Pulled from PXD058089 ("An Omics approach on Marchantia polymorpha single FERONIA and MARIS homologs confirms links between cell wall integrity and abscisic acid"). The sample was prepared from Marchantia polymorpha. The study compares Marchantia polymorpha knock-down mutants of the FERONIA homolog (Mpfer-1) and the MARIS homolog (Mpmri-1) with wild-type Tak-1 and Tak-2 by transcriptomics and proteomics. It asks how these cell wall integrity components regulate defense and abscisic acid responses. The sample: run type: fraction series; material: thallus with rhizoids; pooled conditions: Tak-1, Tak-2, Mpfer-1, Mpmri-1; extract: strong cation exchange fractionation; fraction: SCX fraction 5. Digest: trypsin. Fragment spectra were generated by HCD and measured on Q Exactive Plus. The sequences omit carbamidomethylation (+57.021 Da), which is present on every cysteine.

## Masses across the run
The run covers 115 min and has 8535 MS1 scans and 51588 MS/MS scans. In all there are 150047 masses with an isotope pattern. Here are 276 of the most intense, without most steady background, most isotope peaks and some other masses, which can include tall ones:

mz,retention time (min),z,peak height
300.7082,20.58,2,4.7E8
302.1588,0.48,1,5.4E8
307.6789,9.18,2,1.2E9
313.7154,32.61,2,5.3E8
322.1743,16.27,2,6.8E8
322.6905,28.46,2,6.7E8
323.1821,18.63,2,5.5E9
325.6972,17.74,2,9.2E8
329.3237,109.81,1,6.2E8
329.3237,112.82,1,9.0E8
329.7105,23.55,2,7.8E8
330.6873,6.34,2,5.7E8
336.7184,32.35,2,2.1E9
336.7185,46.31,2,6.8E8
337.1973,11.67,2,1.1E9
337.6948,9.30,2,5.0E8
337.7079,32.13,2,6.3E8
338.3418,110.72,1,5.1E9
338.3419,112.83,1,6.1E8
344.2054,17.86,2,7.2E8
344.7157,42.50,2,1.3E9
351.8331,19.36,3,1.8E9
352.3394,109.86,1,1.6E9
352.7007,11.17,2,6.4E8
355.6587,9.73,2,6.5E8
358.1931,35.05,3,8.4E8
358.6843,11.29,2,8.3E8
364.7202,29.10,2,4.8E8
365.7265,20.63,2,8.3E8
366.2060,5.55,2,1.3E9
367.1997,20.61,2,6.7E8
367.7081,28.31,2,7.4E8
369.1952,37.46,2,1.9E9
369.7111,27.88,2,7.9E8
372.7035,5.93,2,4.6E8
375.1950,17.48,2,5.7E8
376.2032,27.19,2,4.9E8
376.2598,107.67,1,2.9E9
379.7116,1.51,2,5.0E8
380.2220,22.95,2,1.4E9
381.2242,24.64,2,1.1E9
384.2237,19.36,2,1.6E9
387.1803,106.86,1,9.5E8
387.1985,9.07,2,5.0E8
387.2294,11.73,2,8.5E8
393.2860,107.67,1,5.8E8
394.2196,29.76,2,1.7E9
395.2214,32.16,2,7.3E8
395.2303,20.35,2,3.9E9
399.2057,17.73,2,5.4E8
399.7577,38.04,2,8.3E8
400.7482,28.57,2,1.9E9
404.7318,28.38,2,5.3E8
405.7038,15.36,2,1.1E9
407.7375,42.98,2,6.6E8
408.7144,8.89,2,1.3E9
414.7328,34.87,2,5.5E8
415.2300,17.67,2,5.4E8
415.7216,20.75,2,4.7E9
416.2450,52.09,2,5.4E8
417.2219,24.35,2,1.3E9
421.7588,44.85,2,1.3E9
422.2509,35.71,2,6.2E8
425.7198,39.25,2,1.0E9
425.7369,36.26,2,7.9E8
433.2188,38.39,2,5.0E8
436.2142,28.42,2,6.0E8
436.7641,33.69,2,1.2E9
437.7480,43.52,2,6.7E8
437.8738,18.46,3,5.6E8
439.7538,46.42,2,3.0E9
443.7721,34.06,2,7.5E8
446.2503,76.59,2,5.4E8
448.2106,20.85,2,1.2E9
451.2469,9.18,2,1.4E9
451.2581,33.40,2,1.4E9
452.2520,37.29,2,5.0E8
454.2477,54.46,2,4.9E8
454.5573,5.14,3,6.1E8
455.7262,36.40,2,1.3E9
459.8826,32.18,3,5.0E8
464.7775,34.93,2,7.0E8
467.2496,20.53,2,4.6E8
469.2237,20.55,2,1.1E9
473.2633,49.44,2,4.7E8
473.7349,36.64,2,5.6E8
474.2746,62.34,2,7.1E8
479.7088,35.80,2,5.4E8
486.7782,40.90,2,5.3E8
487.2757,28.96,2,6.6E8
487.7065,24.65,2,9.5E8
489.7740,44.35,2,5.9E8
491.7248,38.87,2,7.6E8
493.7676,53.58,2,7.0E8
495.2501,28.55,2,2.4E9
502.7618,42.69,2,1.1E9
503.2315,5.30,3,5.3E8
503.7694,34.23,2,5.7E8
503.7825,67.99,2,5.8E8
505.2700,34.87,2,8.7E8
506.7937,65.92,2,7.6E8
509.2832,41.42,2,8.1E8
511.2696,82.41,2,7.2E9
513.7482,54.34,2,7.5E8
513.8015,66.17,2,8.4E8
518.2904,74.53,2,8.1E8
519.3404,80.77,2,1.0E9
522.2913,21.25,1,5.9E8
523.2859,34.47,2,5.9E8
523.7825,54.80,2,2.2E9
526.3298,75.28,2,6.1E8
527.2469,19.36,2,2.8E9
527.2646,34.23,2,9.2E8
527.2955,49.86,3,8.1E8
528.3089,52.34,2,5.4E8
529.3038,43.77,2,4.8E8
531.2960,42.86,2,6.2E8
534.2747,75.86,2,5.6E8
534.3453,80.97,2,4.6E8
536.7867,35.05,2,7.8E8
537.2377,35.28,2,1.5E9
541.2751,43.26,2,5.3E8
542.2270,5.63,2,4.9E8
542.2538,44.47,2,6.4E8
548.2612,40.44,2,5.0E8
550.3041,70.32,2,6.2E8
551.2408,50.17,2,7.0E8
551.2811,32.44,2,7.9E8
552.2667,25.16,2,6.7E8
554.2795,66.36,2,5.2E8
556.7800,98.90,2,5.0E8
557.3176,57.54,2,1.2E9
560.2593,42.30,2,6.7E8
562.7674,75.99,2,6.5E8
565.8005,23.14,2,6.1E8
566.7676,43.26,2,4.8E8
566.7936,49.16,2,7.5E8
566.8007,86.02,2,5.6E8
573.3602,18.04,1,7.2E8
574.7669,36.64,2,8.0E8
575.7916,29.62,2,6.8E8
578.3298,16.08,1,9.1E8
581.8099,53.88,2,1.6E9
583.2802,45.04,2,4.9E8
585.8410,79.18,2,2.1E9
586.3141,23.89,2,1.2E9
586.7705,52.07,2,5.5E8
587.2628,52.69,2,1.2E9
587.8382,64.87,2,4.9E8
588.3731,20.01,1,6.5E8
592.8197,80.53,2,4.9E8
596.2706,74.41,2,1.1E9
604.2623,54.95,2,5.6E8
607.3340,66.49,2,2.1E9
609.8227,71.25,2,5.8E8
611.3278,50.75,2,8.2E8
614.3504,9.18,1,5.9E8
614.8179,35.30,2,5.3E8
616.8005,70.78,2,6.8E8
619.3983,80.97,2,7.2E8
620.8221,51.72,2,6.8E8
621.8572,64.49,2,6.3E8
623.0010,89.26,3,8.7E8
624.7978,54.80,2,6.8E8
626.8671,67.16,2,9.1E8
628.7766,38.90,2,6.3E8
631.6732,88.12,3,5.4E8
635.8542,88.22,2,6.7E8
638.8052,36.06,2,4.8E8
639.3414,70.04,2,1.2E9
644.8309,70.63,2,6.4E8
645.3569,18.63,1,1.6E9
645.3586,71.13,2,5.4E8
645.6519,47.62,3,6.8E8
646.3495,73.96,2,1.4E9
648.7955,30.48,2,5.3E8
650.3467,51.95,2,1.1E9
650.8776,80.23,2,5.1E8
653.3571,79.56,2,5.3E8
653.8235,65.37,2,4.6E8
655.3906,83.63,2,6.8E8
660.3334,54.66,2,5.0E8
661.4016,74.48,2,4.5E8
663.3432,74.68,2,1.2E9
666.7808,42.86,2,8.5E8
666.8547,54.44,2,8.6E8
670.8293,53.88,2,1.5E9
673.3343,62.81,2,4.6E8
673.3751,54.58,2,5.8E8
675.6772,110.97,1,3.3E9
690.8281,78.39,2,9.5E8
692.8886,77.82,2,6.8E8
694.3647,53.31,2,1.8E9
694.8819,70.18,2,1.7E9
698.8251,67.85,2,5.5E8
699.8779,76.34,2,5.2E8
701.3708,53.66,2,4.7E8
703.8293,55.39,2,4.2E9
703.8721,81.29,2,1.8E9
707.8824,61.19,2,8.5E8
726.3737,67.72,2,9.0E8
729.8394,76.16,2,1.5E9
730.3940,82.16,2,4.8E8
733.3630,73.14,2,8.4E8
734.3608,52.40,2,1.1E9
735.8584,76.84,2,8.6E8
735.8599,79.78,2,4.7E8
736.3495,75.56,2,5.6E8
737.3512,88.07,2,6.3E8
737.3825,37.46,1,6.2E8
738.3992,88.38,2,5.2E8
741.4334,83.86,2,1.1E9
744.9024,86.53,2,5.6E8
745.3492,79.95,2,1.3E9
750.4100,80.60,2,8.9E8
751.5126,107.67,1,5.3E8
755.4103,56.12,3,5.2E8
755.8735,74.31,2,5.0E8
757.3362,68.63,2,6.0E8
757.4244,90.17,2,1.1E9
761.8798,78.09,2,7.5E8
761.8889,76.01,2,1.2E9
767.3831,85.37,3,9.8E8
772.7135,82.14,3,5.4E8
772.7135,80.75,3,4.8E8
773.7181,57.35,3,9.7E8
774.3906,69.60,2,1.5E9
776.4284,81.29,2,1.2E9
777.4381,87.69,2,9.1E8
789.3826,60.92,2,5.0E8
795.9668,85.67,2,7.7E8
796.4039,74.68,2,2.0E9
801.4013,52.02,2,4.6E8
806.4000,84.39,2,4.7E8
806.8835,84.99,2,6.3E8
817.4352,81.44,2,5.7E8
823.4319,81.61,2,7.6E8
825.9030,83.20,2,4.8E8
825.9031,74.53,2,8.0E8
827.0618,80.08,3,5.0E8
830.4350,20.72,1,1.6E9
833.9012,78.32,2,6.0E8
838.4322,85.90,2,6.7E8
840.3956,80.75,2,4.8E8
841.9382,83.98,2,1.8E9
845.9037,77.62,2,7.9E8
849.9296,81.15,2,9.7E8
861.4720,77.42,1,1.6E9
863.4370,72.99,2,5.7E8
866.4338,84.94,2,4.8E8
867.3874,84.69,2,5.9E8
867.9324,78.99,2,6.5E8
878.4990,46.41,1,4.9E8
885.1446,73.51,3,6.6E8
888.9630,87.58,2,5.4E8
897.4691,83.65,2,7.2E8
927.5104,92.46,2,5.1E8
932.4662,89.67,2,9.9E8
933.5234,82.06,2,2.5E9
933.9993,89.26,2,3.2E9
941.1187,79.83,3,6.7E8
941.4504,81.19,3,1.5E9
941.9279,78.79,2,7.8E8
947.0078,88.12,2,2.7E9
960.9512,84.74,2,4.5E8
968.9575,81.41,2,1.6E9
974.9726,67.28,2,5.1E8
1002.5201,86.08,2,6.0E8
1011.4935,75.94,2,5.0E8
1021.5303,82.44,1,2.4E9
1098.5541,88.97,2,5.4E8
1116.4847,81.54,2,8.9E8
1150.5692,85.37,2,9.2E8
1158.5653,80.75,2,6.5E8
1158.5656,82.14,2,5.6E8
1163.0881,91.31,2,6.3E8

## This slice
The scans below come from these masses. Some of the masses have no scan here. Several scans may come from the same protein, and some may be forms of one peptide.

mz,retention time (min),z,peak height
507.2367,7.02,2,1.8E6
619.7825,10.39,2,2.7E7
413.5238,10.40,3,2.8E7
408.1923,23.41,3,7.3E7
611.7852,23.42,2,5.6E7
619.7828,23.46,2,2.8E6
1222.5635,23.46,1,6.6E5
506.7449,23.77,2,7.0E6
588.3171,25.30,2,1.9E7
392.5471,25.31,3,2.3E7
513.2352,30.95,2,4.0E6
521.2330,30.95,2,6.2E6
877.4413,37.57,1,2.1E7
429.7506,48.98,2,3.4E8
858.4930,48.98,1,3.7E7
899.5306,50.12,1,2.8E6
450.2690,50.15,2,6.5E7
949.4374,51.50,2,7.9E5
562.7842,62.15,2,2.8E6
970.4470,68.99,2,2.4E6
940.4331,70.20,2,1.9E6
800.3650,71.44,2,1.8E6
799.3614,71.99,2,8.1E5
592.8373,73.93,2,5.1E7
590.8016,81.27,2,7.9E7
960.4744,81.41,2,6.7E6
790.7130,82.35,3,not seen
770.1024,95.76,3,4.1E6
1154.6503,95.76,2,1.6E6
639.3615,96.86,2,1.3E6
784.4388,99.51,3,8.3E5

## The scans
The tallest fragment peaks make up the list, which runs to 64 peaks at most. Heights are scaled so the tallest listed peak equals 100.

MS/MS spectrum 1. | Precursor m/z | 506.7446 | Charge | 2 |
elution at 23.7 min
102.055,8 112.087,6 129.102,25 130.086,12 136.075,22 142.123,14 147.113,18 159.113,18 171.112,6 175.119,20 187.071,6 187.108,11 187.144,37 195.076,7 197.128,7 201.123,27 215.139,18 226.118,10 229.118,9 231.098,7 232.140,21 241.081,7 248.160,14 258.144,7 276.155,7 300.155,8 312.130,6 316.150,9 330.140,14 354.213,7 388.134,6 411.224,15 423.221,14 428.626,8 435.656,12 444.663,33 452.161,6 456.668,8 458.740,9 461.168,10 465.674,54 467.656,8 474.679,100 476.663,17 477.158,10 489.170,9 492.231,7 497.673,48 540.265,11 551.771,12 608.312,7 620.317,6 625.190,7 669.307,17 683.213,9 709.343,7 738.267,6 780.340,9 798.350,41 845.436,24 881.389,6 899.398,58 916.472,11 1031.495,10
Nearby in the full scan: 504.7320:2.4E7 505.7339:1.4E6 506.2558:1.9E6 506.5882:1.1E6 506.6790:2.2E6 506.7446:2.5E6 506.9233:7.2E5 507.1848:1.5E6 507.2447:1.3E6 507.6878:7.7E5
Annotated peaks: y1 +K = 147.113, y2 +T = 248.160, y3 +Y = 411.224, y4 +E = 540.265, y5 +E = 669.307, y6 +E = 798.350, y7 +T = 899.398, b2 +IT = 215.139, y1-H2O = 129.102, y1-NH3 = 130.086, y6-H2O = 780.340, y7-H2O = 881.389, b2-H2O = 197.128, a2 = 187.144, int. EEE = 388.134, E immonium = 102.055, Y immonium = 136.075
Call: ITEEEYTK (0.99)
Source protein: 5-methyltetrahydropteroyltriglutamate--homocysteine S-methyltransferase (Mp_1g04570, A0AAF6ALH6)

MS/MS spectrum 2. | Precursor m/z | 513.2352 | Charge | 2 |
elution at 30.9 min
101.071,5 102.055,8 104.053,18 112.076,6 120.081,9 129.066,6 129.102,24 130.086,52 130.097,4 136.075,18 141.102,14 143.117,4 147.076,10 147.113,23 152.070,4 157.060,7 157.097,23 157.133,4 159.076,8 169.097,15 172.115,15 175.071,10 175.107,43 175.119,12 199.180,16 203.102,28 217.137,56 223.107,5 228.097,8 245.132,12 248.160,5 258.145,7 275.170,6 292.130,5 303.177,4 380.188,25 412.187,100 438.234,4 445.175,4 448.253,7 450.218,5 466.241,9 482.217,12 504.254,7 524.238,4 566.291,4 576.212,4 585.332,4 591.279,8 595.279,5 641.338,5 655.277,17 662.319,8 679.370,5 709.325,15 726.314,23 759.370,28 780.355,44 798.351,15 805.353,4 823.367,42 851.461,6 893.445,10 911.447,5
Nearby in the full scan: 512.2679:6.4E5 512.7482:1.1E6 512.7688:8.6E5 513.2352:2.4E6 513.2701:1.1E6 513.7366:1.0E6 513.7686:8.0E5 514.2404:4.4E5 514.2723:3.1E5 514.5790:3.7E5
Annotated peaks: y1 +K = 147.113, y2 +T = 248.160, y4 +EM[+15.9949] = 524.238, y5 +M = 655.277, y6 +A = 726.314, y7 +P = 823.367, y7^2 = 412.187, b2 +TT = 203.102, y1-H2O = 129.102, y1-NH3 = 130.086, y5-CH4SO = 591.279, y6-CH4SO = 662.319, y7-CH4SO = 759.370, y7-H2O = 805.353, y7-CH4SO^2 = 380.188, a2 = 175.107, int. PAMEM[+15.9949] = 576.212, E immonium = 102.055, M immonium = 104.053
Call: TTPAMEM[+15.9949]TK (0.90) or TTPAM[+15.9949]EMTK (0.10)
Too few site-determining ions to place the modification firmly.
Source protein: 5-methyltetrahydropteroyltriglutamate--homocysteine S-methyltransferase (Mp_1g04570, A0AAF6ALH6)

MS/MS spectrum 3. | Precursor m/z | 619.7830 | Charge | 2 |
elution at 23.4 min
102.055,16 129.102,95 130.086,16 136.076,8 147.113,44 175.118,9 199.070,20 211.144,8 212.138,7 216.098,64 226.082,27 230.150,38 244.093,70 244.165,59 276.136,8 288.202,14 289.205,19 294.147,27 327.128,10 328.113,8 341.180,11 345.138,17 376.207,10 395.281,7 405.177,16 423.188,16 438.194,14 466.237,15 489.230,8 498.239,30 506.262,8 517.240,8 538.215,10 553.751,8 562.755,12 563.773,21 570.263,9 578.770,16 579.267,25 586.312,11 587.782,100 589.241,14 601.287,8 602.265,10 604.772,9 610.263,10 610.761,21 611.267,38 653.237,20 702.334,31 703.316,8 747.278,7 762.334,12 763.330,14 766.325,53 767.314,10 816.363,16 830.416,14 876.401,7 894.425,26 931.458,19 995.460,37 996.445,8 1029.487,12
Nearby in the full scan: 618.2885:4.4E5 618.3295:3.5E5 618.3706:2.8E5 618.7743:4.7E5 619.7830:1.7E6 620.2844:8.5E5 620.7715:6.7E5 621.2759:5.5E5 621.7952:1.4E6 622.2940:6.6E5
Annotated peaks: y1 +K = 147.113, y2 +M[+15.9949] = 294.147, y3 +E = 423.188, y4 +D = 538.215, y5 +D = 653.237, y5^2 = 327.128, y6 +L = 766.325, y7 +K = 894.425, y8 +T = 995.460, y8^2 = 498.239, y9^2 +E = 562.755, b2 +NE = 244.093, b3 +T = 345.138, b5 +KL = 586.312, b7 +DD = 816.363, y1-H2O = 129.102, y1-NH3 = 130.086, y2-CH4SO = 230.150, y2-H2O = 276.136, y3-H2O = 405.177, y5-CH4SO = 589.241, y7-CH4SO = 830.416, y7-H2O = 876.401, y8-CH4SO^2 = 466.237, y8-H2O^2 = 489.230, y9-H2O^2 = 553.751, b2-H2O = 226.082, b3-NH3 = 328.113, a2 = 216.098, p-CH4SO^2 = 587.782, p-NH3^2 = 611.267, E immonium = 102.055
Call: NETKLDDEM[+15.9949]K (0.99)
Source protein: 5-methyltetrahydropteroyltriglutamate--homocysteine S-methyltransferase (Mp_1g04570, A0AAF6ALH6)

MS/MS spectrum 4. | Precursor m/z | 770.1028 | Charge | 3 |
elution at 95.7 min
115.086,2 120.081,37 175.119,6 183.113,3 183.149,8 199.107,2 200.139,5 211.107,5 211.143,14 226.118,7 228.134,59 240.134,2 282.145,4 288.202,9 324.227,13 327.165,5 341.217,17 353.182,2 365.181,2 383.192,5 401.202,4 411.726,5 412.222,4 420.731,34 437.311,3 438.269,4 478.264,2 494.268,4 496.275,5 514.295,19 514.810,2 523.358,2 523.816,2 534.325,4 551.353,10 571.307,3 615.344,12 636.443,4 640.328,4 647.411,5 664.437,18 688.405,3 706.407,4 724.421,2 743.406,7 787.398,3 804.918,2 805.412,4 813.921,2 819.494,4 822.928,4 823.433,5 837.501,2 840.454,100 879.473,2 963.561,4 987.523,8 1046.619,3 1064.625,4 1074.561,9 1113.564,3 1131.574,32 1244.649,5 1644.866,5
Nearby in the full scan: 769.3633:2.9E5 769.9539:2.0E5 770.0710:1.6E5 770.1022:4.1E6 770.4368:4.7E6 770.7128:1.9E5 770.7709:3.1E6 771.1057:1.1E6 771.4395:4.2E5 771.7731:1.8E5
Annotated peaks: y1 +R = 175.119, y2 +L = 288.202, y4 +PE = 514.295, y5 +T = 615.344, y6 +Q = 743.406, y7 +P = 840.454, y7^2 = 420.731, y8 +F = 987.523, y8^2 = 494.268, y9 +S = 1074.561, y10 +G = 1131.574, y11 +I = 1244.649, y15 = 1644.866, y15^2 = 822.928, y16^2 +L = 879.473, b2 +LN = 228.134, b3 +L = 341.217, b4 +P = 438.269, b5 +I = 551.353, b6 +L = 664.437, b10 = 1064.625, y7-NH3 = 823.433, y7-H2O^2 = 411.726, y7-NH3^2 = 412.222, y10-H2O = 1113.564, y15-H2O^2 = 813.921, b2-NH3 = 211.107, b5-NH3 = 534.325, b6-NH3 = 647.411, b10-H2O = 1046.619, a2 = 200.139, a5 = 523.358, a6 = 636.443, int. LP-CO = 183.149, int. PT = 199.107, int. LP = 211.143, int. PQ = 226.118, int. LPI = 324.227, int. PQT = 327.165, int. PTTT = 401.202, int. LPIL = 437.311, int. PTTTIG = 571.307, F immonium = 120.081
Call: LNLPILPTTTIGSFPQTPELR (0.99)
Source protein: 5-methyltetrahydropteroyltriglutamate--homocysteine S-methyltransferase (Mp_1g04570, A0AAF6ALH6)

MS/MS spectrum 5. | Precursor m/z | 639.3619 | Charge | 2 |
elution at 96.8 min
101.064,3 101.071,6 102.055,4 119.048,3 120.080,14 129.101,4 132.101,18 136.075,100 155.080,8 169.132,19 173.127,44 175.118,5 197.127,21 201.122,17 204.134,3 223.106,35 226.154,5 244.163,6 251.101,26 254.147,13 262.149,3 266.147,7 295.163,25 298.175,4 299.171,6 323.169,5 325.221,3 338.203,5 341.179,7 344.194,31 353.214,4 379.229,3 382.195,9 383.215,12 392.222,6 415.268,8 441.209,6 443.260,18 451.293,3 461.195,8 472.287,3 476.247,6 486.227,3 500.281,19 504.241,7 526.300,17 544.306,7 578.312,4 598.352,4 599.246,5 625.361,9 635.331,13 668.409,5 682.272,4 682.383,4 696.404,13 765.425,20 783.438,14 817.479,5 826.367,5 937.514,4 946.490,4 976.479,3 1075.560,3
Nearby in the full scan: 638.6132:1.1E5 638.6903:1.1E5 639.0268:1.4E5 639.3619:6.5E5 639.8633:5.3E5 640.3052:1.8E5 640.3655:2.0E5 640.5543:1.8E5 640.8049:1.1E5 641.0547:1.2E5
Annotated peaks: y1 +L = 132.101, y2 +Y = 295.163, y3 +S = 382.195, y5 +PV = 578.312, y6 +G = 635.331, b2 +TV = 201.122, b3 +P = 298.175, b5 +VF = 544.306, b4-H2O = 379.229, b5-H2O = 526.300, b6-H2O = 625.361, b7-H2O = 682.383, a2 = 173.127, int. GP = 155.080, int. VP-CO = 169.132, int. VP = 197.127, int. SY-CO = 223.106, int. SY = 251.101, int. VGP = 254.147, int. GPVS = 341.179, int. PVF = 344.194, int. VGPV = 353.214, int. VPVF = 443.260, int. PVFVG = 500.281, F immonium = 120.080, Y immonium = 136.075
Call: TVPVFVGPVSYL (0.99)
Source protein: 5-methyltetrahydropteroyltriglutamate--homocysteine S-methyltransferase (Mp_1g04570, A0AAF6ALH6)

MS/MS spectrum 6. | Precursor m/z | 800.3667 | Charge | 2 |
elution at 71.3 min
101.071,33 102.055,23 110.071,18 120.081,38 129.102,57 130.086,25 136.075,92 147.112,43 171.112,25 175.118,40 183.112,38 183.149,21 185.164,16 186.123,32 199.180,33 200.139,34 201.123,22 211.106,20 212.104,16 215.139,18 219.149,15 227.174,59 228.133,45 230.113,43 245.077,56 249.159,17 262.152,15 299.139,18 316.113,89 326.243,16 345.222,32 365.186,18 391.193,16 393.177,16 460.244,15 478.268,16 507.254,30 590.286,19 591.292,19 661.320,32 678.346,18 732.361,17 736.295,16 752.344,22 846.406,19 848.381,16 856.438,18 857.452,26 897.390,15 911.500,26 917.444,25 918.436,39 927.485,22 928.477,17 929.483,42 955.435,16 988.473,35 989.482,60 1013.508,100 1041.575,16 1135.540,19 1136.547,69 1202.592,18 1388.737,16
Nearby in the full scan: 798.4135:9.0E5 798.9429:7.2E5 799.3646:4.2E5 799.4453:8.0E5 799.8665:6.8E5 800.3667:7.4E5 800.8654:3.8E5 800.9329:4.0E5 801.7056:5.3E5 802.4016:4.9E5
Annotated peaks: y1 +R = 175.118, y2 +S = 262.152, y3 +E = 391.193, y5 +AQ = 590.286, y6 +A = 661.320, y7 +A = 732.361, y8 +N = 846.406, y9 +A = 917.444, y10 +A = 988.473, y11 +F = 1135.540, b2 +DE = 245.077, b3 +A = 316.113, Q immonium = 101.071, E immonium = 102.055, F immonium = 120.081, y5 isotope = 591.292, y10 isotope = 989.482, y11 isotope = 1136.547
Call: DEAFFAANAAAQESR selected as M+2 (0.99)
Source protein: 5-methyltetrahydropteroyltriglutamate--homocysteine S-methyltransferase (Mp_1g04570, A0AAF6ALH6)

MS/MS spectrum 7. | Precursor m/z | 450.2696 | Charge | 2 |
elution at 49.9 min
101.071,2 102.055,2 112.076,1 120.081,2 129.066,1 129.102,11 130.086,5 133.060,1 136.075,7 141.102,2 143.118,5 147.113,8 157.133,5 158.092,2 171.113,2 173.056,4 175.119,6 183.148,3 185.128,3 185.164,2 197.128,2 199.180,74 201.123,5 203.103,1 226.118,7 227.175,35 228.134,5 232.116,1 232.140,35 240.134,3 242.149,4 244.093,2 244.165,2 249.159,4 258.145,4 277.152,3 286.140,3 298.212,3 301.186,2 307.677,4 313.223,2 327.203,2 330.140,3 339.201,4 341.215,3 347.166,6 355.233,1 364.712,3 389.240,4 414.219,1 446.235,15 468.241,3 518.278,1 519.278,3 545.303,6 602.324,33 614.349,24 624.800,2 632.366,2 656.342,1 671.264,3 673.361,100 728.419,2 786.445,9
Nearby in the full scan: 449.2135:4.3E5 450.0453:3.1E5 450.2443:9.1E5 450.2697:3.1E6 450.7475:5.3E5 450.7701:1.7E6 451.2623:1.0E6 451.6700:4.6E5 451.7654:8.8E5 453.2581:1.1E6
Annotated peaks: y1 +R = 175.119, y2 +G = 232.140, y3 +D = 347.166, y4 +V = 446.235, y5 +V = 545.303, y6 +G = 602.324, y7 +A = 673.361, y8 +L = 786.445, b2 +LL = 227.175, b3 +A = 298.212, b4 +G = 355.233, y1-NH3 = 158.092, y3-NH3 = 330.140, a2 = 199.180, int. AG-CO = 101.071, int. AG = 129.066, int. LA-CO = 157.133, int. DG = 173.056, int. LA = 185.128, int. AGV = 228.134, int. LAG = 242.149, int. AGVV = 327.203, int. LAGV = 341.215
Call: LLAGVVDGR (0.99)
Source protein: 5-methyltetrahydropteroyltriglutamate--homocysteine S-methyltransferase (Mp_1g04570, A0AAF6ALH6)

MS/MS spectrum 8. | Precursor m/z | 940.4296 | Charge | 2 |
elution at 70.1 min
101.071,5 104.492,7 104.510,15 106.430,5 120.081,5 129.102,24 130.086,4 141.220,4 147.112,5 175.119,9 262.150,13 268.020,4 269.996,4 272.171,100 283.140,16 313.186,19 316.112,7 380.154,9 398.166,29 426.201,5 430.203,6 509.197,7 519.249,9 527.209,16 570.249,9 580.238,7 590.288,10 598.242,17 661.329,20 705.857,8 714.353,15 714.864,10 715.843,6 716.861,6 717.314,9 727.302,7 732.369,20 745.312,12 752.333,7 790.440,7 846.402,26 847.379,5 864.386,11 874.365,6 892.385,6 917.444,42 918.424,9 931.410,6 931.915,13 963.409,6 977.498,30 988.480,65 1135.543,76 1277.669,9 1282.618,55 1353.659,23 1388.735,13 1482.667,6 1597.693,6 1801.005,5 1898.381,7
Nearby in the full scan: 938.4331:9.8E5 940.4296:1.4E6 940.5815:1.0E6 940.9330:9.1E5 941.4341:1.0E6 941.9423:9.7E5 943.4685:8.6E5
Annotated peaks: y1 +R = 175.119, y2 +S = 262.150, y4 +QE = 519.249, y5 +A = 590.288, y6 +A = 661.329, y7 +A = 732.369, y8 +N = 846.402, y9 +A = 917.444, y10 +A = 988.480, y11 +F = 1135.543, y12 +F = 1282.618, y13 +A = 1353.659, y15 +DE = 1597.693, b3 +GN[-17.0265]K = 283.140, b4 +D = 398.166, b5 +E = 527.209, b6 +A = 598.242, b7 +F = 745.312, b8 +F = 892.385, b9 +A = 963.409, y7-H2O = 714.353, b4-H2O = 380.154, b5-H2O = 509.197, b6-H2O = 580.238, b7-H2O = 727.302, b8-H2O = 874.365, a6 = 570.249, a7 = 717.314, a8 = 864.386, p-H2O^2 = 931.410, p-NH3^2 = 931.915, int. DEA = 316.112, Q immonium = 101.071, F immonium = 120.081
Call: GN[-17.0265]KDEAFFAANAAAQESR (0.45) or anything else (0.55)
Source protein: 5-methyltetrahydropteroyltriglutamate--homocysteine S-methyltransferase (Mp_1g04570, A0AAF6ALH6), if the peptide is right

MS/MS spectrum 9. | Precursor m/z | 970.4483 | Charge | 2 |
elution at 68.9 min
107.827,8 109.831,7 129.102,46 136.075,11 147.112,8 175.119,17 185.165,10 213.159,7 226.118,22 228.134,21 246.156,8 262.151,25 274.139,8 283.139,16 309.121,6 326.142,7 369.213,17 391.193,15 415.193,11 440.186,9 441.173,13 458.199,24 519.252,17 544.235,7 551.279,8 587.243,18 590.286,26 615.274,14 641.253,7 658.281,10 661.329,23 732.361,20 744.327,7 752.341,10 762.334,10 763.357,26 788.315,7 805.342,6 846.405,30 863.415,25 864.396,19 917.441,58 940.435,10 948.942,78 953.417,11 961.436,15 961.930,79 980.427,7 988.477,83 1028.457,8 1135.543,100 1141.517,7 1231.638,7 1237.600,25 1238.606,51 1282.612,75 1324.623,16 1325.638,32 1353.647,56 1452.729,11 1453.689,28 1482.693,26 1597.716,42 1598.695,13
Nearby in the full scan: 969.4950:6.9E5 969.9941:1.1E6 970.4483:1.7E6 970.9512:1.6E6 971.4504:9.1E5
Annotated peaks: y1 +R = 175.119, y2 +S = 262.151, y3 +E = 391.193, y4 +Q = 519.252, y5 +A = 590.286, y6 +A = 661.329, y7 +A = 732.361, y8 +N = 846.405, y9 +A = 917.441, y10 +A = 988.477, y11 +F = 1135.543, y12 +F = 1282.612, y13 +A = 1353.647, y14 +E = 1482.693, y15 +D = 1597.716, y16^2 +K = 863.415, b4 = 458.199, b5 +E = 587.243, b6 +A = 658.281, b7 +F = 805.342, b3-NH3 = 326.142, b4-H2O = 440.186, b4-NH3 = 441.173, b6-NH3 = 641.253, b7-NH3 = 788.315, p-H2O^2 = 961.436, p-NH3^2 = 961.930
Call: [+43.0058]-GNKDEAFFAANAAAQESR (0.90)
Source protein: 5-methyltetrahydropteroyltriglutamate--homocysteine S-methyltransferase (Mp_1g04570, A0AAF6ALH6)

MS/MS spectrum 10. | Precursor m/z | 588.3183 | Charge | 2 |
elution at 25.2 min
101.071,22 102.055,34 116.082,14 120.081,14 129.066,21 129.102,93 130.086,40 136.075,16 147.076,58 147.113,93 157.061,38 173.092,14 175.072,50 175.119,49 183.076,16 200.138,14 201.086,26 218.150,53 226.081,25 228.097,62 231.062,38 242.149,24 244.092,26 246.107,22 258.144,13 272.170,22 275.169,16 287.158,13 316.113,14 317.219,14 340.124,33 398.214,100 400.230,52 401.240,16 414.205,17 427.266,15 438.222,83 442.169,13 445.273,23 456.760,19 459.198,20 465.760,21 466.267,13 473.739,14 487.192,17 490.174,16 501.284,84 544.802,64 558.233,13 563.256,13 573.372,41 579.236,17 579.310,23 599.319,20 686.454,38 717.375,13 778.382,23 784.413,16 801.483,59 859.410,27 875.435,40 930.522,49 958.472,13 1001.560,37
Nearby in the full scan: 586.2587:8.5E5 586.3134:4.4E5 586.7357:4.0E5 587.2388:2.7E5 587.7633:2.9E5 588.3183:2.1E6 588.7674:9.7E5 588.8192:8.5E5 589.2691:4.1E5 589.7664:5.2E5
Annotated peaks: y1 +K = 147.113, y2 +A = 218.150, y3 +V = 317.219, y4 +Q = 445.273, y5 +K = 573.372, y6 +L = 686.454, y7 +D = 801.483, y7^2 = 401.240, y8 +E = 930.522, y8^2 = 465.760, y9 +A = 1001.560, y9^2 = 501.284, y10^2 +S = 544.802, b2 +SS = 175.072, b3 +A = 246.107, b5 +ED = 490.174, b8 +LKQ = 859.410, b9 +V = 958.472, y1-H2O = 129.102, y1-NH3 = 130.086, y2-H2O = 200.138, y4-H2O = 427.266, y8-H2O^2 = 456.760, b2-H2O = 157.061, b3-H2O = 228.097, a2 = 147.076, p-H2O^2 = 579.310, int. AE-CO = 173.092, int. AE-H2O = 183.076, int. AE = 201.086, int. AED = 316.113, Q immonium = 101.071, E immonium = 102.055
Call: SSAEDLKQVAK (0.99)
Source protein: 5-methyltetrahydropteroyltriglutamate--homocysteine S-methyltransferase (Mp_1g04570, A0AAF6ALH6)

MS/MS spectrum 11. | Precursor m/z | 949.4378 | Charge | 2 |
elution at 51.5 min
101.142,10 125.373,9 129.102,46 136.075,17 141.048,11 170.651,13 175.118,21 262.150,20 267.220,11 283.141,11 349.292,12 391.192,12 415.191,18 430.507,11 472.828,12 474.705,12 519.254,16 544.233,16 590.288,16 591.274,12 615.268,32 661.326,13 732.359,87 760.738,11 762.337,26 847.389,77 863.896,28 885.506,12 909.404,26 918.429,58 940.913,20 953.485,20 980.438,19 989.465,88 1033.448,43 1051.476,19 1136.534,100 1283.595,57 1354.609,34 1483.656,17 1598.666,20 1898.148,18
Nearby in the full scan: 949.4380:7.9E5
Against scan 9, this peptide measures about 42.02 Da lighter. The peaks in common include scan 9's y1, y2, y3, y4, y5, y6 and y7.
Annotated peaks: y1 +R = 175.118, y2 +S = 262.150, y3 +E = 391.192, y4 +Q = 519.254, y5 +A = 590.288, y6 +A = 661.326, y7 +A = 732.359, y8 +N[+0.9840] = 847.389, y9 +A = 918.429, y10 +A = 989.465, y11 +F = 1136.534, y12 +F = 1283.595, y13 +A = 1354.609, y14 +E = 1483.656, y16^2 +KD = 863.896, b4 = 415.191, b5 +E = 544.233, b6 +A = 615.268, b7 +F = 762.337, b8 +F = 909.404, b9 +A = 980.438, b10 +A = 1051.476, b3-NH3 = 283.141, p-NH3^2 = 940.913
Call: GNKDEAFFAAN[+0.9840]AAAQESR (0.99)
Source protein: 5-methyltetrahydropteroyltriglutamate--homocysteine S-methyltransferase (Mp_1g04570, A0AAF6ALH6)

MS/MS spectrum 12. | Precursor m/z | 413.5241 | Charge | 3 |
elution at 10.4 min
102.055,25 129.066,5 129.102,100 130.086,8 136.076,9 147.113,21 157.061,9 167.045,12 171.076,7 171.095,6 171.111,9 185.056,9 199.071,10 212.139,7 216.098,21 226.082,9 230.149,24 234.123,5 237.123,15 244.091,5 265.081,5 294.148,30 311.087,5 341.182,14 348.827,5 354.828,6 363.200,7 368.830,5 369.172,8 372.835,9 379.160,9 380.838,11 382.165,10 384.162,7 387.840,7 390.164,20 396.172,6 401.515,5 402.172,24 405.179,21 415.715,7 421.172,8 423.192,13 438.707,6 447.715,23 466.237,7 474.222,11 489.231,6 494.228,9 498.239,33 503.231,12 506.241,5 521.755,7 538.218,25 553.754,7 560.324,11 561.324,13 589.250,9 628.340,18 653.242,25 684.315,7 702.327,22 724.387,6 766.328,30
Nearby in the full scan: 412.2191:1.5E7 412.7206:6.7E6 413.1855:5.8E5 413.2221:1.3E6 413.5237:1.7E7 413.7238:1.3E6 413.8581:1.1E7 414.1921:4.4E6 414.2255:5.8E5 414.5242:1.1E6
The same neutral mass as scan 3, in a different charge state, but 13 min earlier. Recurring here: scan 3's b2, y1, y2, y3, y4, y5, y6 and y8^2.
Annotated peaks: y1 +K = 147.113, y2 +M[+15.9949] = 294.148, y3 +E = 423.192, y4 +D = 538.218, y5 +D = 653.242, y6 +L = 766.328, y7^2 +K = 447.715, y8^2 +T = 498.239, b2 +NE = 244.091, b4^2 +TK = 237.123, y1-H2O = 129.102, y1-NH3 = 130.086, y2-CH4SO = 230.149, y3-H2O = 405.179, y4-CH4SO = 474.222, y5-CH4SO = 589.250, y6-CH4SO = 702.327, y7-CH4SO^2 = 415.715, y7-H2O^2 = 438.707, y8-CH4SO^2 = 466.237, y8-H2O^2 = 489.231, y9-H2O^2 = 553.754, b2-H2O = 226.082, b6-NH3 = 684.315, a2 = 216.098, E immonium = 102.055
Call: NETKLDDEM[+15.9949]K (0.99)
Source protein: 5-methyltetrahydropteroyltriglutamate--homocysteine S-methyltransferase (Mp_1g04570, A0AAF6ALH6)

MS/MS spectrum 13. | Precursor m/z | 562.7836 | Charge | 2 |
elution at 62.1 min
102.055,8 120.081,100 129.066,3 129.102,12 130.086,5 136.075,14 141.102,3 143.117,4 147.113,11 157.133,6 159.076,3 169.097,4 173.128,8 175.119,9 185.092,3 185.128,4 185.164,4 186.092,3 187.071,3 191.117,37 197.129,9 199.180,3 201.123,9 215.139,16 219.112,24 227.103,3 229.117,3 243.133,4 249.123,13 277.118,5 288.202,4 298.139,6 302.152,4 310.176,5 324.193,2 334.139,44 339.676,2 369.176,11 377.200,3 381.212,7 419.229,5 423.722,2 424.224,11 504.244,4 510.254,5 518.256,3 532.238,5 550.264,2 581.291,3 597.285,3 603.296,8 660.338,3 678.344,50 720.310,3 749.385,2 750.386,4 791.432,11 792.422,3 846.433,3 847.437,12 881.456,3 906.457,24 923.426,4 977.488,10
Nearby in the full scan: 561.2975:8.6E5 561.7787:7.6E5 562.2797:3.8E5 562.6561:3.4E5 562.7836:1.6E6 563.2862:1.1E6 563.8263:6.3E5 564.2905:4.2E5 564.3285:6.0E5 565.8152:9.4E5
Annotated peaks: y1 +K = 147.113, y2 +Y = 310.176, y3 +A = 381.212, y4 +E = 510.254, y5 +A = 581.291, y6 +P = 678.344, y6^2 = 339.676, y7 +L = 791.432, y8 +D = 906.457, y9 +A = 977.488, b2 +FA = 219.112, b3 +D = 334.139, y1-H2O = 129.102, y1-NH3 = 130.086, y6-H2O = 660.338, a2 = 191.117, int. PA-CO = 141.102, int. AD-CO = 159.076, int. PA = 169.097, int. AD = 187.071, int. DL-CO = 201.123, int. DL = 229.117, int. PAE = 298.139, int. PAEA = 369.176, int. PAEAY = 532.238, E immonium = 102.055, F immonium = 120.081, Y immonium = 136.075
Call: FADLPAEAYK (0.99)
Source protein: 5-methyltetrahydropteroyltriglutamate--homocysteine S-methyltransferase (Mp_1g04570, A0AAF6ALH6)

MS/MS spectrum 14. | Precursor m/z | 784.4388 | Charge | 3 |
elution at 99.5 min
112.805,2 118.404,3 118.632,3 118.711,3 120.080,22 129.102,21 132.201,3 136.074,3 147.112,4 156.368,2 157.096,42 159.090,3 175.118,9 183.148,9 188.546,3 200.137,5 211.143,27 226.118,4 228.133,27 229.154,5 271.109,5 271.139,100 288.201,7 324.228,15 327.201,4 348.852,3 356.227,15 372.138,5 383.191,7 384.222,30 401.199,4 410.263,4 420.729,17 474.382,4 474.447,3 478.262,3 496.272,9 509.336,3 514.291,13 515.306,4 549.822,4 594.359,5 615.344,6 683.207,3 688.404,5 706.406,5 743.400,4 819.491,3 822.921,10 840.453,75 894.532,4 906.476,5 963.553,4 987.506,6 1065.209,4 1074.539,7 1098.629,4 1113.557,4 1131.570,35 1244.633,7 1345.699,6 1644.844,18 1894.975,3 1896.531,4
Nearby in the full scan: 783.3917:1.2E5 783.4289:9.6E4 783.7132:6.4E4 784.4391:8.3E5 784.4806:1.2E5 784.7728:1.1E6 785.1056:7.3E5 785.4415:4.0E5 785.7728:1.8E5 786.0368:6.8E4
Relative to scan 4, the neutral mass is about 43.01 Da heavier. Shared peaks include that scan's y6, y7, y7^2, y8, y9, y10, y15 and y15^2. Shifted by that mass: that scan's b2 to 271.139, b3 to 384.222, b5 to 594.359.
Annotated peaks: y1 +R = 175.118, y2 +L = 288.201, y4 +PE = 514.291, y5 +T = 615.344, y6 +Q = 743.400, y7 +P = 840.453, y7^2 = 420.729, y8 +F = 987.506, y9 +S = 1074.539, y10 +G = 1131.570, y12 +TI = 1345.699, y15 +PTT = 1644.844, y15^2 = 822.921, b1 +[+43.0058]-L = 157.096, b2 +N = 271.139, b3 +L = 384.222, b5 +PI = 594.359, y10-H2O = 1113.557, a1 = 129.102, a3 = 356.227, int. LP-CO = 183.148, int. NL-CO = 200.137, int. LP = 211.143, int. PQ = 226.118, int. NL = 228.133, int. LPI = 324.228, int. PTTT = 401.199, F immonium = 120.080
Call: [+43.0058]-LNLPILPTTTIGSFPQTPELR (0.90)
Source protein: 5-methyltetrahydropteroyltriglutamate--homocysteine S-methyltransferase (Mp_1g04570, A0AAF6ALH6)

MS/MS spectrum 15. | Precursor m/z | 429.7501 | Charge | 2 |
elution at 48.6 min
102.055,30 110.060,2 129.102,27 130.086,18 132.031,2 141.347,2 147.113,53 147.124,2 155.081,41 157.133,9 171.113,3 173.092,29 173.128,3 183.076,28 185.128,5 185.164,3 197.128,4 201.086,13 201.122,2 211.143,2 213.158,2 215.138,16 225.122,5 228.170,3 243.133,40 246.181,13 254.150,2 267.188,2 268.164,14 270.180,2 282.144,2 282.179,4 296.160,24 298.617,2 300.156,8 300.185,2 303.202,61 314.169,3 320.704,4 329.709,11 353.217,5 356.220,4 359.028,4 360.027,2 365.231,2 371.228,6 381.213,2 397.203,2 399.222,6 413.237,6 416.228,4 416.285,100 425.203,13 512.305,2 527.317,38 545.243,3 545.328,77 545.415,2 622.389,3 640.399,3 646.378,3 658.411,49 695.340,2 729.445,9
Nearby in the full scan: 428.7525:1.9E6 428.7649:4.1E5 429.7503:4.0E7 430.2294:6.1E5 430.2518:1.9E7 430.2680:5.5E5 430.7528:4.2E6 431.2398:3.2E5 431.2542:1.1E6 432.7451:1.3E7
Annotated peaks: y1 +K = 147.113, y2 +V = 246.181, y3 +G = 303.202, y4 +L = 416.285, y5 +E = 545.328, y6 +L = 658.411, y6^2 = 329.709, y7 +A = 729.445, y7^2 = 365.231, b2 +EA = 201.086, b3 +L = 314.169, y1-H2O = 129.102, y1-NH3 = 130.086, y2-H2O = 228.170, y5-H2O = 527.317, y6-H2O = 640.399, y6-H2O^2 = 320.704, y7-H2O^2 = 356.220, b2-H2O = 183.076, b3-H2O = 296.160, b4-H2O = 425.203, a1 = 102.055, a2 = 173.092, int. AL-CO = 157.133, int. LG = 171.113, int. AL = 185.128, int. LE-CO = 215.138, int. LE-H2O = 225.122, int. LE = 243.133, int. LGV = 270.180, int. ELG-H2O = 282.144, int. ELG = 300.156, int. ELGV = 399.222, int. LELG = 413.237
Call: EALELGVK (0.99)
Source protein: 5-methyltetrahydropteroyltriglutamate--homocysteine S-methyltransferase (Mp_1g04570, A0AAF6ALH6)

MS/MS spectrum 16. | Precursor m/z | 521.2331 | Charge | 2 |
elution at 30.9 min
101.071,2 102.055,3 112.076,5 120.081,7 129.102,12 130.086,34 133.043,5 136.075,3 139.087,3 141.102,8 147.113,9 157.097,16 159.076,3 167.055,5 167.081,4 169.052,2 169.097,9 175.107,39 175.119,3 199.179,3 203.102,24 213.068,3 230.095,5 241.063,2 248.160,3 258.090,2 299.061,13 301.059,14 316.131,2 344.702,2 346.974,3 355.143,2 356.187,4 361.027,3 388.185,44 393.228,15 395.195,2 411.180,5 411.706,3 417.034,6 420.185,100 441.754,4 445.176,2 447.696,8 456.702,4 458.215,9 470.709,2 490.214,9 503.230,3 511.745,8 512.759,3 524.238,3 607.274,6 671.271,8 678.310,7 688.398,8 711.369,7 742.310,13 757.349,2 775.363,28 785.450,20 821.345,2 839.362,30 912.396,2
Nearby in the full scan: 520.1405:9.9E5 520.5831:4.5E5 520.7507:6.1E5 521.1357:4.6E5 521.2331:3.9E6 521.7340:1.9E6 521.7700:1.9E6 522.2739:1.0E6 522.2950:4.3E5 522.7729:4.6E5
Compared with scan 2, this peptide measures about 16.00 Da heavier. Shared peaks include that scan's b2, y1, y2 and y4. Shifted by that mass, divided by the ion's charge: that scan's y5 to 671.271, y6 to 742.310, y7 to 839.362, y7^2 to 420.185.
Annotated peaks: y1 +K = 147.113, y2 +T = 248.160, y3 +M[+15.9949] = 395.195, y4 +E = 524.238, y5 +M[+15.9949] = 671.271, y6 +A = 742.310, y7 +P = 839.362, y7^2 = 420.185, y8^2 +T = 470.709, b2 +TT = 203.102, y1-H2O = 129.102, y1-NH3 = 130.086, y5-CH4SO = 607.274, y6-CH4SO = 678.310, y7-CH4SO = 775.363, y7-H2O = 821.345, y7-CH4SO^2 = 388.185, y7-H2O^2 = 411.180, a2 = 175.107, int. PA-CO = 141.102, int. PA = 169.097, int. PAM[+15.9949] = 316.131, int. PAM[+15.9949]E = 445.176, E immonium = 102.055
Call: TTPAM[+15.9949]EM[+15.9949]TK (0.99)
Source protein: 5-methyltetrahydropteroyltriglutamate--homocysteine S-methyltransferase (Mp_1g04570, A0AAF6ALH6)

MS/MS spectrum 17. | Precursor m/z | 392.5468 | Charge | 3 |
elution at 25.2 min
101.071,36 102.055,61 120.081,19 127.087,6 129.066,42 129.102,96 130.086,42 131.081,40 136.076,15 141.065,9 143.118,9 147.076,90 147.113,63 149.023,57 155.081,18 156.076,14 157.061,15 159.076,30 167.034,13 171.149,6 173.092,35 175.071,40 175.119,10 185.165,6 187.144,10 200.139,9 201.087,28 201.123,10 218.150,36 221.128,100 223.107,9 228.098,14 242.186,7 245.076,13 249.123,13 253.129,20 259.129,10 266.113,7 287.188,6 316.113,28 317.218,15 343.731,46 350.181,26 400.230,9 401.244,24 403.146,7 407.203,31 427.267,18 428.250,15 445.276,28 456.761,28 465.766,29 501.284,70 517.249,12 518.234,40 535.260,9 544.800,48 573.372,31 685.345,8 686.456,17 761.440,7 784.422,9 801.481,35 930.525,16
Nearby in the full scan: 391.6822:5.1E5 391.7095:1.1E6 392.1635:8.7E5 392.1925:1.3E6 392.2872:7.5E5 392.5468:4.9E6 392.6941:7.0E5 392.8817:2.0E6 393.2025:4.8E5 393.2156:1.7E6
Same neutral mass as scan 10, at another charge and at about the same time. Recurring here: that scan's y5, y6, y7, y7^2, y8, y8^2, y9^2 and y10^2.
Annotated peaks: y1 +K = 147.113, y2 +A = 218.150, y3 +V = 317.218, y4 +Q = 445.276, y5 +K = 573.372, y5^2 = 287.188, y6 +L = 686.456, y6^2 = 343.731, y7 +D = 801.481, y7^2 = 401.244, y8 +E = 930.525, y8^2 = 465.766, y9^2 +A = 501.284, y10^2 +S = 544.800, b2 +SS = 175.071, y1-H2O = 129.102, y1-NH3 = 130.086, y2-H2O = 200.139, y2-NH3 = 201.123, y4-H2O = 427.267, y4-NH3 = 428.250, y8-H2O^2 = 456.761, b2-H2O = 157.061, b3-H2O = 228.098, a2 = 147.076, int. SA-CO = 131.081, int. SA-H2O = 141.065, int. SA = 159.076, int. AE-CO = 173.092, int. AE = 201.087, int. LK = 242.186, int. ED = 245.076, int. AED = 316.113, int. SAED = 403.146, Q immonium = 101.071, E immonium = 102.055
Call: SSAEDLKQVAK (0.99)
Source protein: 5-methyltetrahydropteroyltriglutamate--homocysteine S-methyltransferase (Mp_1g04570, A0AAF6ALH6)

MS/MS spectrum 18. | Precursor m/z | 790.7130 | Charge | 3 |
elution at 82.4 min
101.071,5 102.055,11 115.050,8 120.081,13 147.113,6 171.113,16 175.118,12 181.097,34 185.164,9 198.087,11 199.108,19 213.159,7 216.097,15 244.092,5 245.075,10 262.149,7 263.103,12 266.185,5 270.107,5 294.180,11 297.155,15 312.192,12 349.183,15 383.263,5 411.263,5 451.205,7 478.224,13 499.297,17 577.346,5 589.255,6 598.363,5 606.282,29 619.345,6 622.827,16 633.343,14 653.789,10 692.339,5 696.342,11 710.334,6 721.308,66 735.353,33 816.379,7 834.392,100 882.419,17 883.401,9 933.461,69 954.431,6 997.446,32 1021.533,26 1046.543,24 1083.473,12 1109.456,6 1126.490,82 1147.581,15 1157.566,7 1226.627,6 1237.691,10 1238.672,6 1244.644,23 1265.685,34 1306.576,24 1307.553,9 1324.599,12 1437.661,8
Annotated peaks: y1 +R = 175.118, y2 +S = 262.149, y3 +S = 349.183, y4 +E = 478.224, y5 +Q = 606.282, y6 +D = 721.308, y7 +L = 834.392, y8 +V = 933.461, y9 +L = 1046.543, y10 +T = 1147.581, y11 +P = 1244.644, y11^2 = 622.827, b1 +[+43.0058]-A = 115.050, b5 = 451.205, b8 +GVQ = 735.353, b9 +F = 882.419, b10 +D = 997.446, b11 +E = 1126.490, b13 +PT = 1324.599, b14 +L = 1437.661, y5-NH3 = 589.255, y7-H2O = 816.379, y11-H2O = 1226.627, b11-NH3 = 1109.456, b13-H2O = 1306.576, b13-NH3 = 1307.553, b13-H2O^2 = 653.789, b14-H2O^2 = 710.334, int. PT-CO = 171.113, int. PT-H2O = 181.097, int. LV-CO = 185.164, int. PT = 199.108, int. LV = 213.159, int. DQ-CO = 216.097, int. DQ = 244.092, int. DE = 245.075, int. FD = 263.103, int. PTL-H2O = 294.180, int. PTL = 312.192, Q immonium = 101.071, E immonium = 102.055, F immonium = 120.081
Call: [+43.0058]-AAGAHGVQFDEPTLVLDQESSR (0.65) or anything else (0.35)
Source protein: 5-methyltetrahydropteroyltriglutamate--homocysteine S-methyltransferase (Mp_1g04570, A0AAF6ALH6), if the peptide is right

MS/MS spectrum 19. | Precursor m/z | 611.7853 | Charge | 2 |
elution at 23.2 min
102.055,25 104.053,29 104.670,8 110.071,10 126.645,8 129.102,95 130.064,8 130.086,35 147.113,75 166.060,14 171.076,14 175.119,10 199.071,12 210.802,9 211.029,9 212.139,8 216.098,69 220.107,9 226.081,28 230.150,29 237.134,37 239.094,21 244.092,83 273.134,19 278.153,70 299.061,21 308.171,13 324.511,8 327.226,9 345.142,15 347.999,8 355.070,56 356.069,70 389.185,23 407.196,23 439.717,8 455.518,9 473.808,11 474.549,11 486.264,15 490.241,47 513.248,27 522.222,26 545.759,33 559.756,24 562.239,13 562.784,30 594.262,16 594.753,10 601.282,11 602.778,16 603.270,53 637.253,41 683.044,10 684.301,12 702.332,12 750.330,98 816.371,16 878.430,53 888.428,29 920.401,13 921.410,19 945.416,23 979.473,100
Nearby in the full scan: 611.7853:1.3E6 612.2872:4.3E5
Against scan 12, this peptide measures about 15.99 Da lighter. The peaks in common include that scan's b2 and y1. Moved by the same mass: that scan's y2 to 278.153, y3 to 407.196, y4 to 522.222, y5 to 637.253, y6 to 750.330.
Annotated peaks: y1 +K = 147.113, y2 +M = 278.153, y3 +E = 407.196, y4 +D = 522.222, y5 +D = 637.253, y6 +L = 750.330, y7 +K = 878.430, y7^2 = 439.717, y8 +T = 979.473, y8^2 = 490.241, b2 +NE = 244.092, b3 +T = 345.142, b7 = 816.371, b8 +E = 945.416, y1-H2O = 129.102, y1-NH3 = 130.086, y3-H2O = 389.185, y9-H2O^2 = 545.759, b2-H2O = 226.081, a2 = 216.098, p-H2O^2 = 602.778, p-NH3^2 = 603.270, int. TK-H2O = 212.139, int. TK = 230.150, E immonium = 102.055, M immonium = 104.053
Call: NETKLDDEMK (0.99)
Source protein: 5-methyltetrahydropteroyltriglutamate--homocysteine S-methyltransferase (Mp_1g04570, A0AAF6ALH6)

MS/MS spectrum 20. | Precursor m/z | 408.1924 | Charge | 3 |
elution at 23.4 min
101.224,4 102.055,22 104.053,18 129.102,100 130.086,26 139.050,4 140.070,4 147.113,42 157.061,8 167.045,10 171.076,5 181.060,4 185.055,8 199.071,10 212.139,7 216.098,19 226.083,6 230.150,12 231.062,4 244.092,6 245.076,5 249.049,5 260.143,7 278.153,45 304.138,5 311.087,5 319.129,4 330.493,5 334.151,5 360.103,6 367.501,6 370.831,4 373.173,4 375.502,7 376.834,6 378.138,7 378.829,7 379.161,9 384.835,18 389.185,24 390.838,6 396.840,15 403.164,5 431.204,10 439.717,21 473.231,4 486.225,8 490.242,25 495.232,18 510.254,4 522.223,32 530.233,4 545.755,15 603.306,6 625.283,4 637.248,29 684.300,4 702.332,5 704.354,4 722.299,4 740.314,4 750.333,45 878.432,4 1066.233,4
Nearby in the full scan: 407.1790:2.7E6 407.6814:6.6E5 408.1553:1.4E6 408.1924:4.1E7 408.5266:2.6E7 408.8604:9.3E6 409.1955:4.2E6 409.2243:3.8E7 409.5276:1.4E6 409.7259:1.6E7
Same neutral mass as scan 19, in a different charge state and at about the same time. Shared peaks include scan 19's y1, y2, y4, y5, y6, y7, y7^2 and y8^2.
Annotated peaks: y1 +K = 147.113, y2 +M = 278.153, y4 +DE = 522.223, y5 +D = 637.248, y5^2 = 319.129, y6 +L = 750.333, y7 +K = 878.432, y7^2 = 439.717, y8^2 +T = 490.242, b2 +NE = 244.092, b4 +TK = 473.231, y1-H2O = 129.102, y1-NH3 = 130.086, y2-H2O = 260.143, y3-H2O = 389.185, y7-NH3^2 = 431.204, y9-H2O^2 = 545.755, b2-H2O = 226.083, a2 = 216.098, int. TK-H2O = 212.139, int. TK = 230.150, int. DD = 231.062, int. DE = 245.076, int. DDE = 360.103, E immonium = 102.055, M immonium = 104.053
Call: NETKLDDEMK (0.99)
Source protein: 5-methyltetrahydropteroyltriglutamate--homocysteine S-methyltransferase (Mp_1g04570, A0AAF6ALH6)

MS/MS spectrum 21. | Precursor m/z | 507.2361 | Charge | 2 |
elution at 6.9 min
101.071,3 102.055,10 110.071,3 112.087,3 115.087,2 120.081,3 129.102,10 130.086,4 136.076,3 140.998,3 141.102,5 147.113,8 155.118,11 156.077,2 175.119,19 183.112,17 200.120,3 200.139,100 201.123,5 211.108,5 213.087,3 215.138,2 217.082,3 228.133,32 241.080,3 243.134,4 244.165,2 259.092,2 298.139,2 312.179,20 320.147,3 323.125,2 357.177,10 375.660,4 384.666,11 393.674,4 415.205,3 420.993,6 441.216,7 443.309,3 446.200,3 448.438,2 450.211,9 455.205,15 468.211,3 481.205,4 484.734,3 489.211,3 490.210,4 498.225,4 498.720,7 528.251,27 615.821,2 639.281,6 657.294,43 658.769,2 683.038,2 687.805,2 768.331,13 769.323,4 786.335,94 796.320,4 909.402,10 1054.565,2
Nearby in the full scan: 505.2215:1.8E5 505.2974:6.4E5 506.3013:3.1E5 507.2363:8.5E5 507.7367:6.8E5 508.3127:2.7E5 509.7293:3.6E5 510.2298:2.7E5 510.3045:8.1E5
Annotated peaks: y1 +R = 175.119, y2 +H = 312.179, y3 +E = 441.216, y4 +S = 528.251, y5 +E = 657.294, y6 +E = 786.335, y6^2 = 393.674, y7^2 +L = 450.211, b2 +NL = 228.133, b3 +E = 357.177, y5-H2O = 639.281, y5-H2O^2 = 320.147, y6-H2O = 768.331, y6-H2O^2 = 384.666, b2-NH3 = 211.108, b4-H2O = 468.211, a2 = 200.139, p-H2O^2 = 498.225, p-NH3^2 = 498.720, int. LE-CO = 215.138, int. ES = 217.082, int. EE-H2O = 241.080, int. LE = 243.134, int. EE = 259.092, E immonium = 102.055, H immonium = 110.071, R-NH3 immonium = 112.087
Call: NLEESEHR (0.99)
Source protein: 5-methyltetrahydropteroyltriglutamate--homocysteine S-methyltransferase (Mp_1g04570, A0AAF6ALH6)

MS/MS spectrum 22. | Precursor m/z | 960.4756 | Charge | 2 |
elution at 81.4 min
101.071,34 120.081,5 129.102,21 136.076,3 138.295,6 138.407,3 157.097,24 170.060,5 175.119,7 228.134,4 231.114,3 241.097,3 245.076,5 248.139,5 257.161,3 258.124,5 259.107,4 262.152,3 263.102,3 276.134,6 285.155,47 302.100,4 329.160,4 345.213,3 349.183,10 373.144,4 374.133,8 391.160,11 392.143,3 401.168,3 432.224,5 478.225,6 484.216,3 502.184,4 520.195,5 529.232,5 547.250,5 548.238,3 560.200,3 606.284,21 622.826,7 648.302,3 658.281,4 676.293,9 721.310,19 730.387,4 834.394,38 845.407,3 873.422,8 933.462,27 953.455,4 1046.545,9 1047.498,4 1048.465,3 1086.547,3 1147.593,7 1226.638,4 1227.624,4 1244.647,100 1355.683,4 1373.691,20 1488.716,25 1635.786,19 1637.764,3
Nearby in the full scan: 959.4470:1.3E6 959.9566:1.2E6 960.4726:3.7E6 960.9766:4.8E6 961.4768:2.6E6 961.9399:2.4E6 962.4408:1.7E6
Annotated peaks: y1 +R = 175.119, y2 +S = 262.152, y3 +S = 349.183, y4 +E = 478.225, y5 +Q = 606.284, y6 +D = 721.310, y7 +L = 834.394, y8 +V = 933.462, y9 +L = 1046.545, y10 +T = 1147.593, y11 +P = 1244.647, y11^2 = 622.826, y12 +E = 1373.691, y13 +D = 1488.716, y14 +F = 1635.786, b2 +GV = 157.097, b3 +Q = 285.155, b4 +F = 432.224, b5 +D = 547.250, b6 +E = 676.293, b10 = 1086.547, y11-H2O = 1226.638, y11-NH3 = 1227.624, y12-H2O = 1355.683, y15-H2O^2 = 873.422, b6-H2O = 658.281, a2 = 129.102, a3 = 257.161, a6 = 648.302, int. VQ = 228.134, int. DE = 245.076, int. QF-CO = 248.139, int. FD = 263.102, int. QF = 276.134, int. FDE-H2O = 374.133, int. QFD = 391.160, int. FDE = 392.143, Q immonium = 101.071, F immonium = 120.081
Call: GVQFDEPTLVLDQESSR (0.99)
Source protein: 5-methyltetrahydropteroyltriglutamate--homocysteine S-methyltransferase (Mp_1g04570, A0AAF6ALH6)

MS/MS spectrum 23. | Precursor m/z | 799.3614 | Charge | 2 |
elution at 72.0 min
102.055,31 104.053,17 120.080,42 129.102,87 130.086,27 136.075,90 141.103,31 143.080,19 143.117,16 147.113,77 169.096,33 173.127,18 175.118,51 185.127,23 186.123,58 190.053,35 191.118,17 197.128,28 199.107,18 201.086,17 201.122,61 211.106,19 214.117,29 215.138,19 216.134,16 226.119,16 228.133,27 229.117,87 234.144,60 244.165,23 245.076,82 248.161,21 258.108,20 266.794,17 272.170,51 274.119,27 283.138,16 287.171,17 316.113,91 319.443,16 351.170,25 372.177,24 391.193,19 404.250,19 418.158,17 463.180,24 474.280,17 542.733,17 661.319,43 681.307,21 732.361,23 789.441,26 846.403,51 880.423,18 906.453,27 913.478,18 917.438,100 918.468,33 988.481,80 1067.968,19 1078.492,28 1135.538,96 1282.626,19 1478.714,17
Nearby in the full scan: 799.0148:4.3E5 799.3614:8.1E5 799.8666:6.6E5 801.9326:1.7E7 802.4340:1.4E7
Against scan 11, this peptide measures about 300.15 Da lighter. Recurring here: that scan's y1, y3, y6 and y7.
Annotated peaks: y1 +R = 175.118, y3 +ES = 391.193, y6 +AAQ = 661.319, y7 +A = 732.361, y8 +N = 846.403, y9 +A = 917.438, y10 +A = 988.481, y11 +F = 1135.538, y12 +F = 1282.626, b2 +DE = 245.076, b3 +A = 316.113, b4 +F = 463.180, int. AAA = 214.117, E immonium = 102.055, F immonium = 120.080
Call: DEAFFAANAAAQESR (0.90)
Source protein: 5-methyltetrahydropteroyltriglutamate--homocysteine S-methyltransferase (Mp_1g04570, A0AAF6ALH6)

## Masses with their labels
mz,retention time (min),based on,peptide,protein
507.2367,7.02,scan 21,NLEESEHR,5-methyltetrahydropteroyltriglutamate--homocysteine S-methyltransferase (A0AAF6ALH6)
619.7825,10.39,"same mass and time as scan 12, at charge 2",NETKLDDEM[+15.9949]K,5-methyltetrahydropteroyltriglutamate--homocysteine S-methyltransferase (A0AAF6ALH6)
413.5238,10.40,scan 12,NETKLDDEM[+15.9949]K,5-methyltetrahydropteroyltriglutamate--homocysteine S-methyltransferase (A0AAF6ALH6)
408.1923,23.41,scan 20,NETKLDDEMK,5-methyltetrahydropteroyltriglutamate--homocysteine S-methyltransferase (A0AAF6ALH6)
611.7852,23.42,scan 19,NETKLDDEMK,5-methyltetrahydropteroyltriglutamate--homocysteine S-methyltransferase (A0AAF6ALH6)
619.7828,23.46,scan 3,NETKLDDEM[+15.9949]K,5-methyltetrahydropteroyltriglutamate--homocysteine S-methyltransferase (A0AAF6ALH6)
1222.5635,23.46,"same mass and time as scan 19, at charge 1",NETKLDDEMK,5-methyltetrahydropteroyltriglutamate--homocysteine S-methyltransferase (A0AAF6ALH6)
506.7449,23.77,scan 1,ITEEEYTK,5-methyltetrahydropteroyltriglutamate--homocysteine S-methyltransferase (A0AAF6ALH6)
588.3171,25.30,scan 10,SSAEDLKQVAK,5-methyltetrahydropteroyltriglutamate--homocysteine S-methyltransferase (A0AAF6ALH6)
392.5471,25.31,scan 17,SSAEDLKQVAK,5-methyltetrahydropteroyltriglutamate--homocysteine S-methyltransferase (A0AAF6ALH6)
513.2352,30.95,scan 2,TTPAMEM[+15.9949]TK (site uncertain),5-methyltetrahydropteroyltriglutamate--homocysteine S-methyltransferase (A0AAF6ALH6)
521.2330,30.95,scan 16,TTPAM[+15.9949]EM[+15.9949]TK,5-methyltetrahydropteroyltriglutamate--homocysteine S-methyltransferase (A0AAF6ALH6)
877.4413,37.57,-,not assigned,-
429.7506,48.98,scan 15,EALELGVK,5-methyltetrahydropteroyltriglutamate--homocysteine S-methyltransferase (A0AAF6ALH6)
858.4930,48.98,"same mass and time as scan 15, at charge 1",EALELGVK,5-methyltetrahydropteroyltriglutamate--homocysteine S-methyltransferase (A0AAF6ALH6)
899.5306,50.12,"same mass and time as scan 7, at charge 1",LLAGVVDGR,5-methyltetrahydropteroyltriglutamate--homocysteine S-methyltransferase (A0AAF6ALH6)
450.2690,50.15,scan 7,LLAGVVDGR,5-methyltetrahydropteroyltriglutamate--homocysteine S-methyltransferase (A0AAF6ALH6)
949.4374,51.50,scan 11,GNKDEAFFAAN[+0.9840]AAAQESR,5-methyltetrahydropteroyltriglutamate--homocysteine S-methyltransferase (A0AAF6ALH6)
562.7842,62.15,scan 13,FADLPAEAYK,5-methyltetrahydropteroyltriglutamate--homocysteine S-methyltransferase (A0AAF6ALH6)
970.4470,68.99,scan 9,[+43.0058]-GNKDEAFFAANAAAQESR,5-methyltetrahydropteroyltriglutamate--homocysteine S-methyltransferase (A0AAF6ALH6)
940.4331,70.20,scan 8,GN[-17.0265]KDEAFFAANAAAQESR (only a guess),"5-methyltetrahydropteroyltriglutamate--homocysteine S-methyltransferase (A0AAF6ALH6), if the peptide is right"
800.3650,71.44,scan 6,DEAFFAANAAAQESR selected as M+2,5-methyltetrahydropteroyltriglutamate--homocysteine S-methyltransferase (A0AAF6ALH6)
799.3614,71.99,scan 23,DEAFFAANAAAQESR,5-methyltetrahydropteroyltriglutamate--homocysteine S-methyltransferase (A0AAF6ALH6)
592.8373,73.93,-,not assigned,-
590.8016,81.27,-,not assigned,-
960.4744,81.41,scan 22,GVQFDEPTLVLDQESSR,5-methyltetrahydropteroyltriglutamate--homocysteine S-methyltransferase (A0AAF6ALH6)
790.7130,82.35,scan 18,[+43.0058]-AAGAHGVQFDEPTLVLDQESSR (uncertain),"5-methyltetrahydropteroyltriglutamate--homocysteine S-methyltransferase (A0AAF6ALH6), if the peptide is right"
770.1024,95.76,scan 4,LNLPILPTTTIGSFPQTPELR,5-methyltetrahydropteroyltriglutamate--homocysteine S-methyltransferase (A0AAF6ALH6)
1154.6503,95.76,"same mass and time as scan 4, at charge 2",LNLPILPTTTIGSFPQTPELR,5-methyltetrahydropteroyltriglutamate--homocysteine S-methyltransferase (A0AAF6ALH6)
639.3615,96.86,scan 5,TVPVFVGPVSYL,5-methyltetrahydropteroyltriglutamate--homocysteine S-methyltransferase (A0AAF6ALH6)
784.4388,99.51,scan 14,[+43.0058]-LNLPILPTTTIGSFPQTPELR,5-methyltetrahydropteroyltriglutamate--homocysteine S-methyltransferase (A0AAF6ALH6)

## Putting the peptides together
- Scans 1, 2, 3, 4, 5, 6, 7, 9, 10, 11, 12, 13, 14, 15, 16, 17, 19, 20, 21, 22 and 23: 13 peptides of 5-methyltetrahydropteroyltriglutamate--homocysteine S-methyltransferase (Mp_1g04570, A0AAF6ALH6). These scans cover residues 109-119, 183-191, 223-242, 282-298, 323-332, 368-376, 419-428, 450-467, 484-491, 507-527 and 538-545 of its 845 residues. Scans 8 and 18 may belong here too.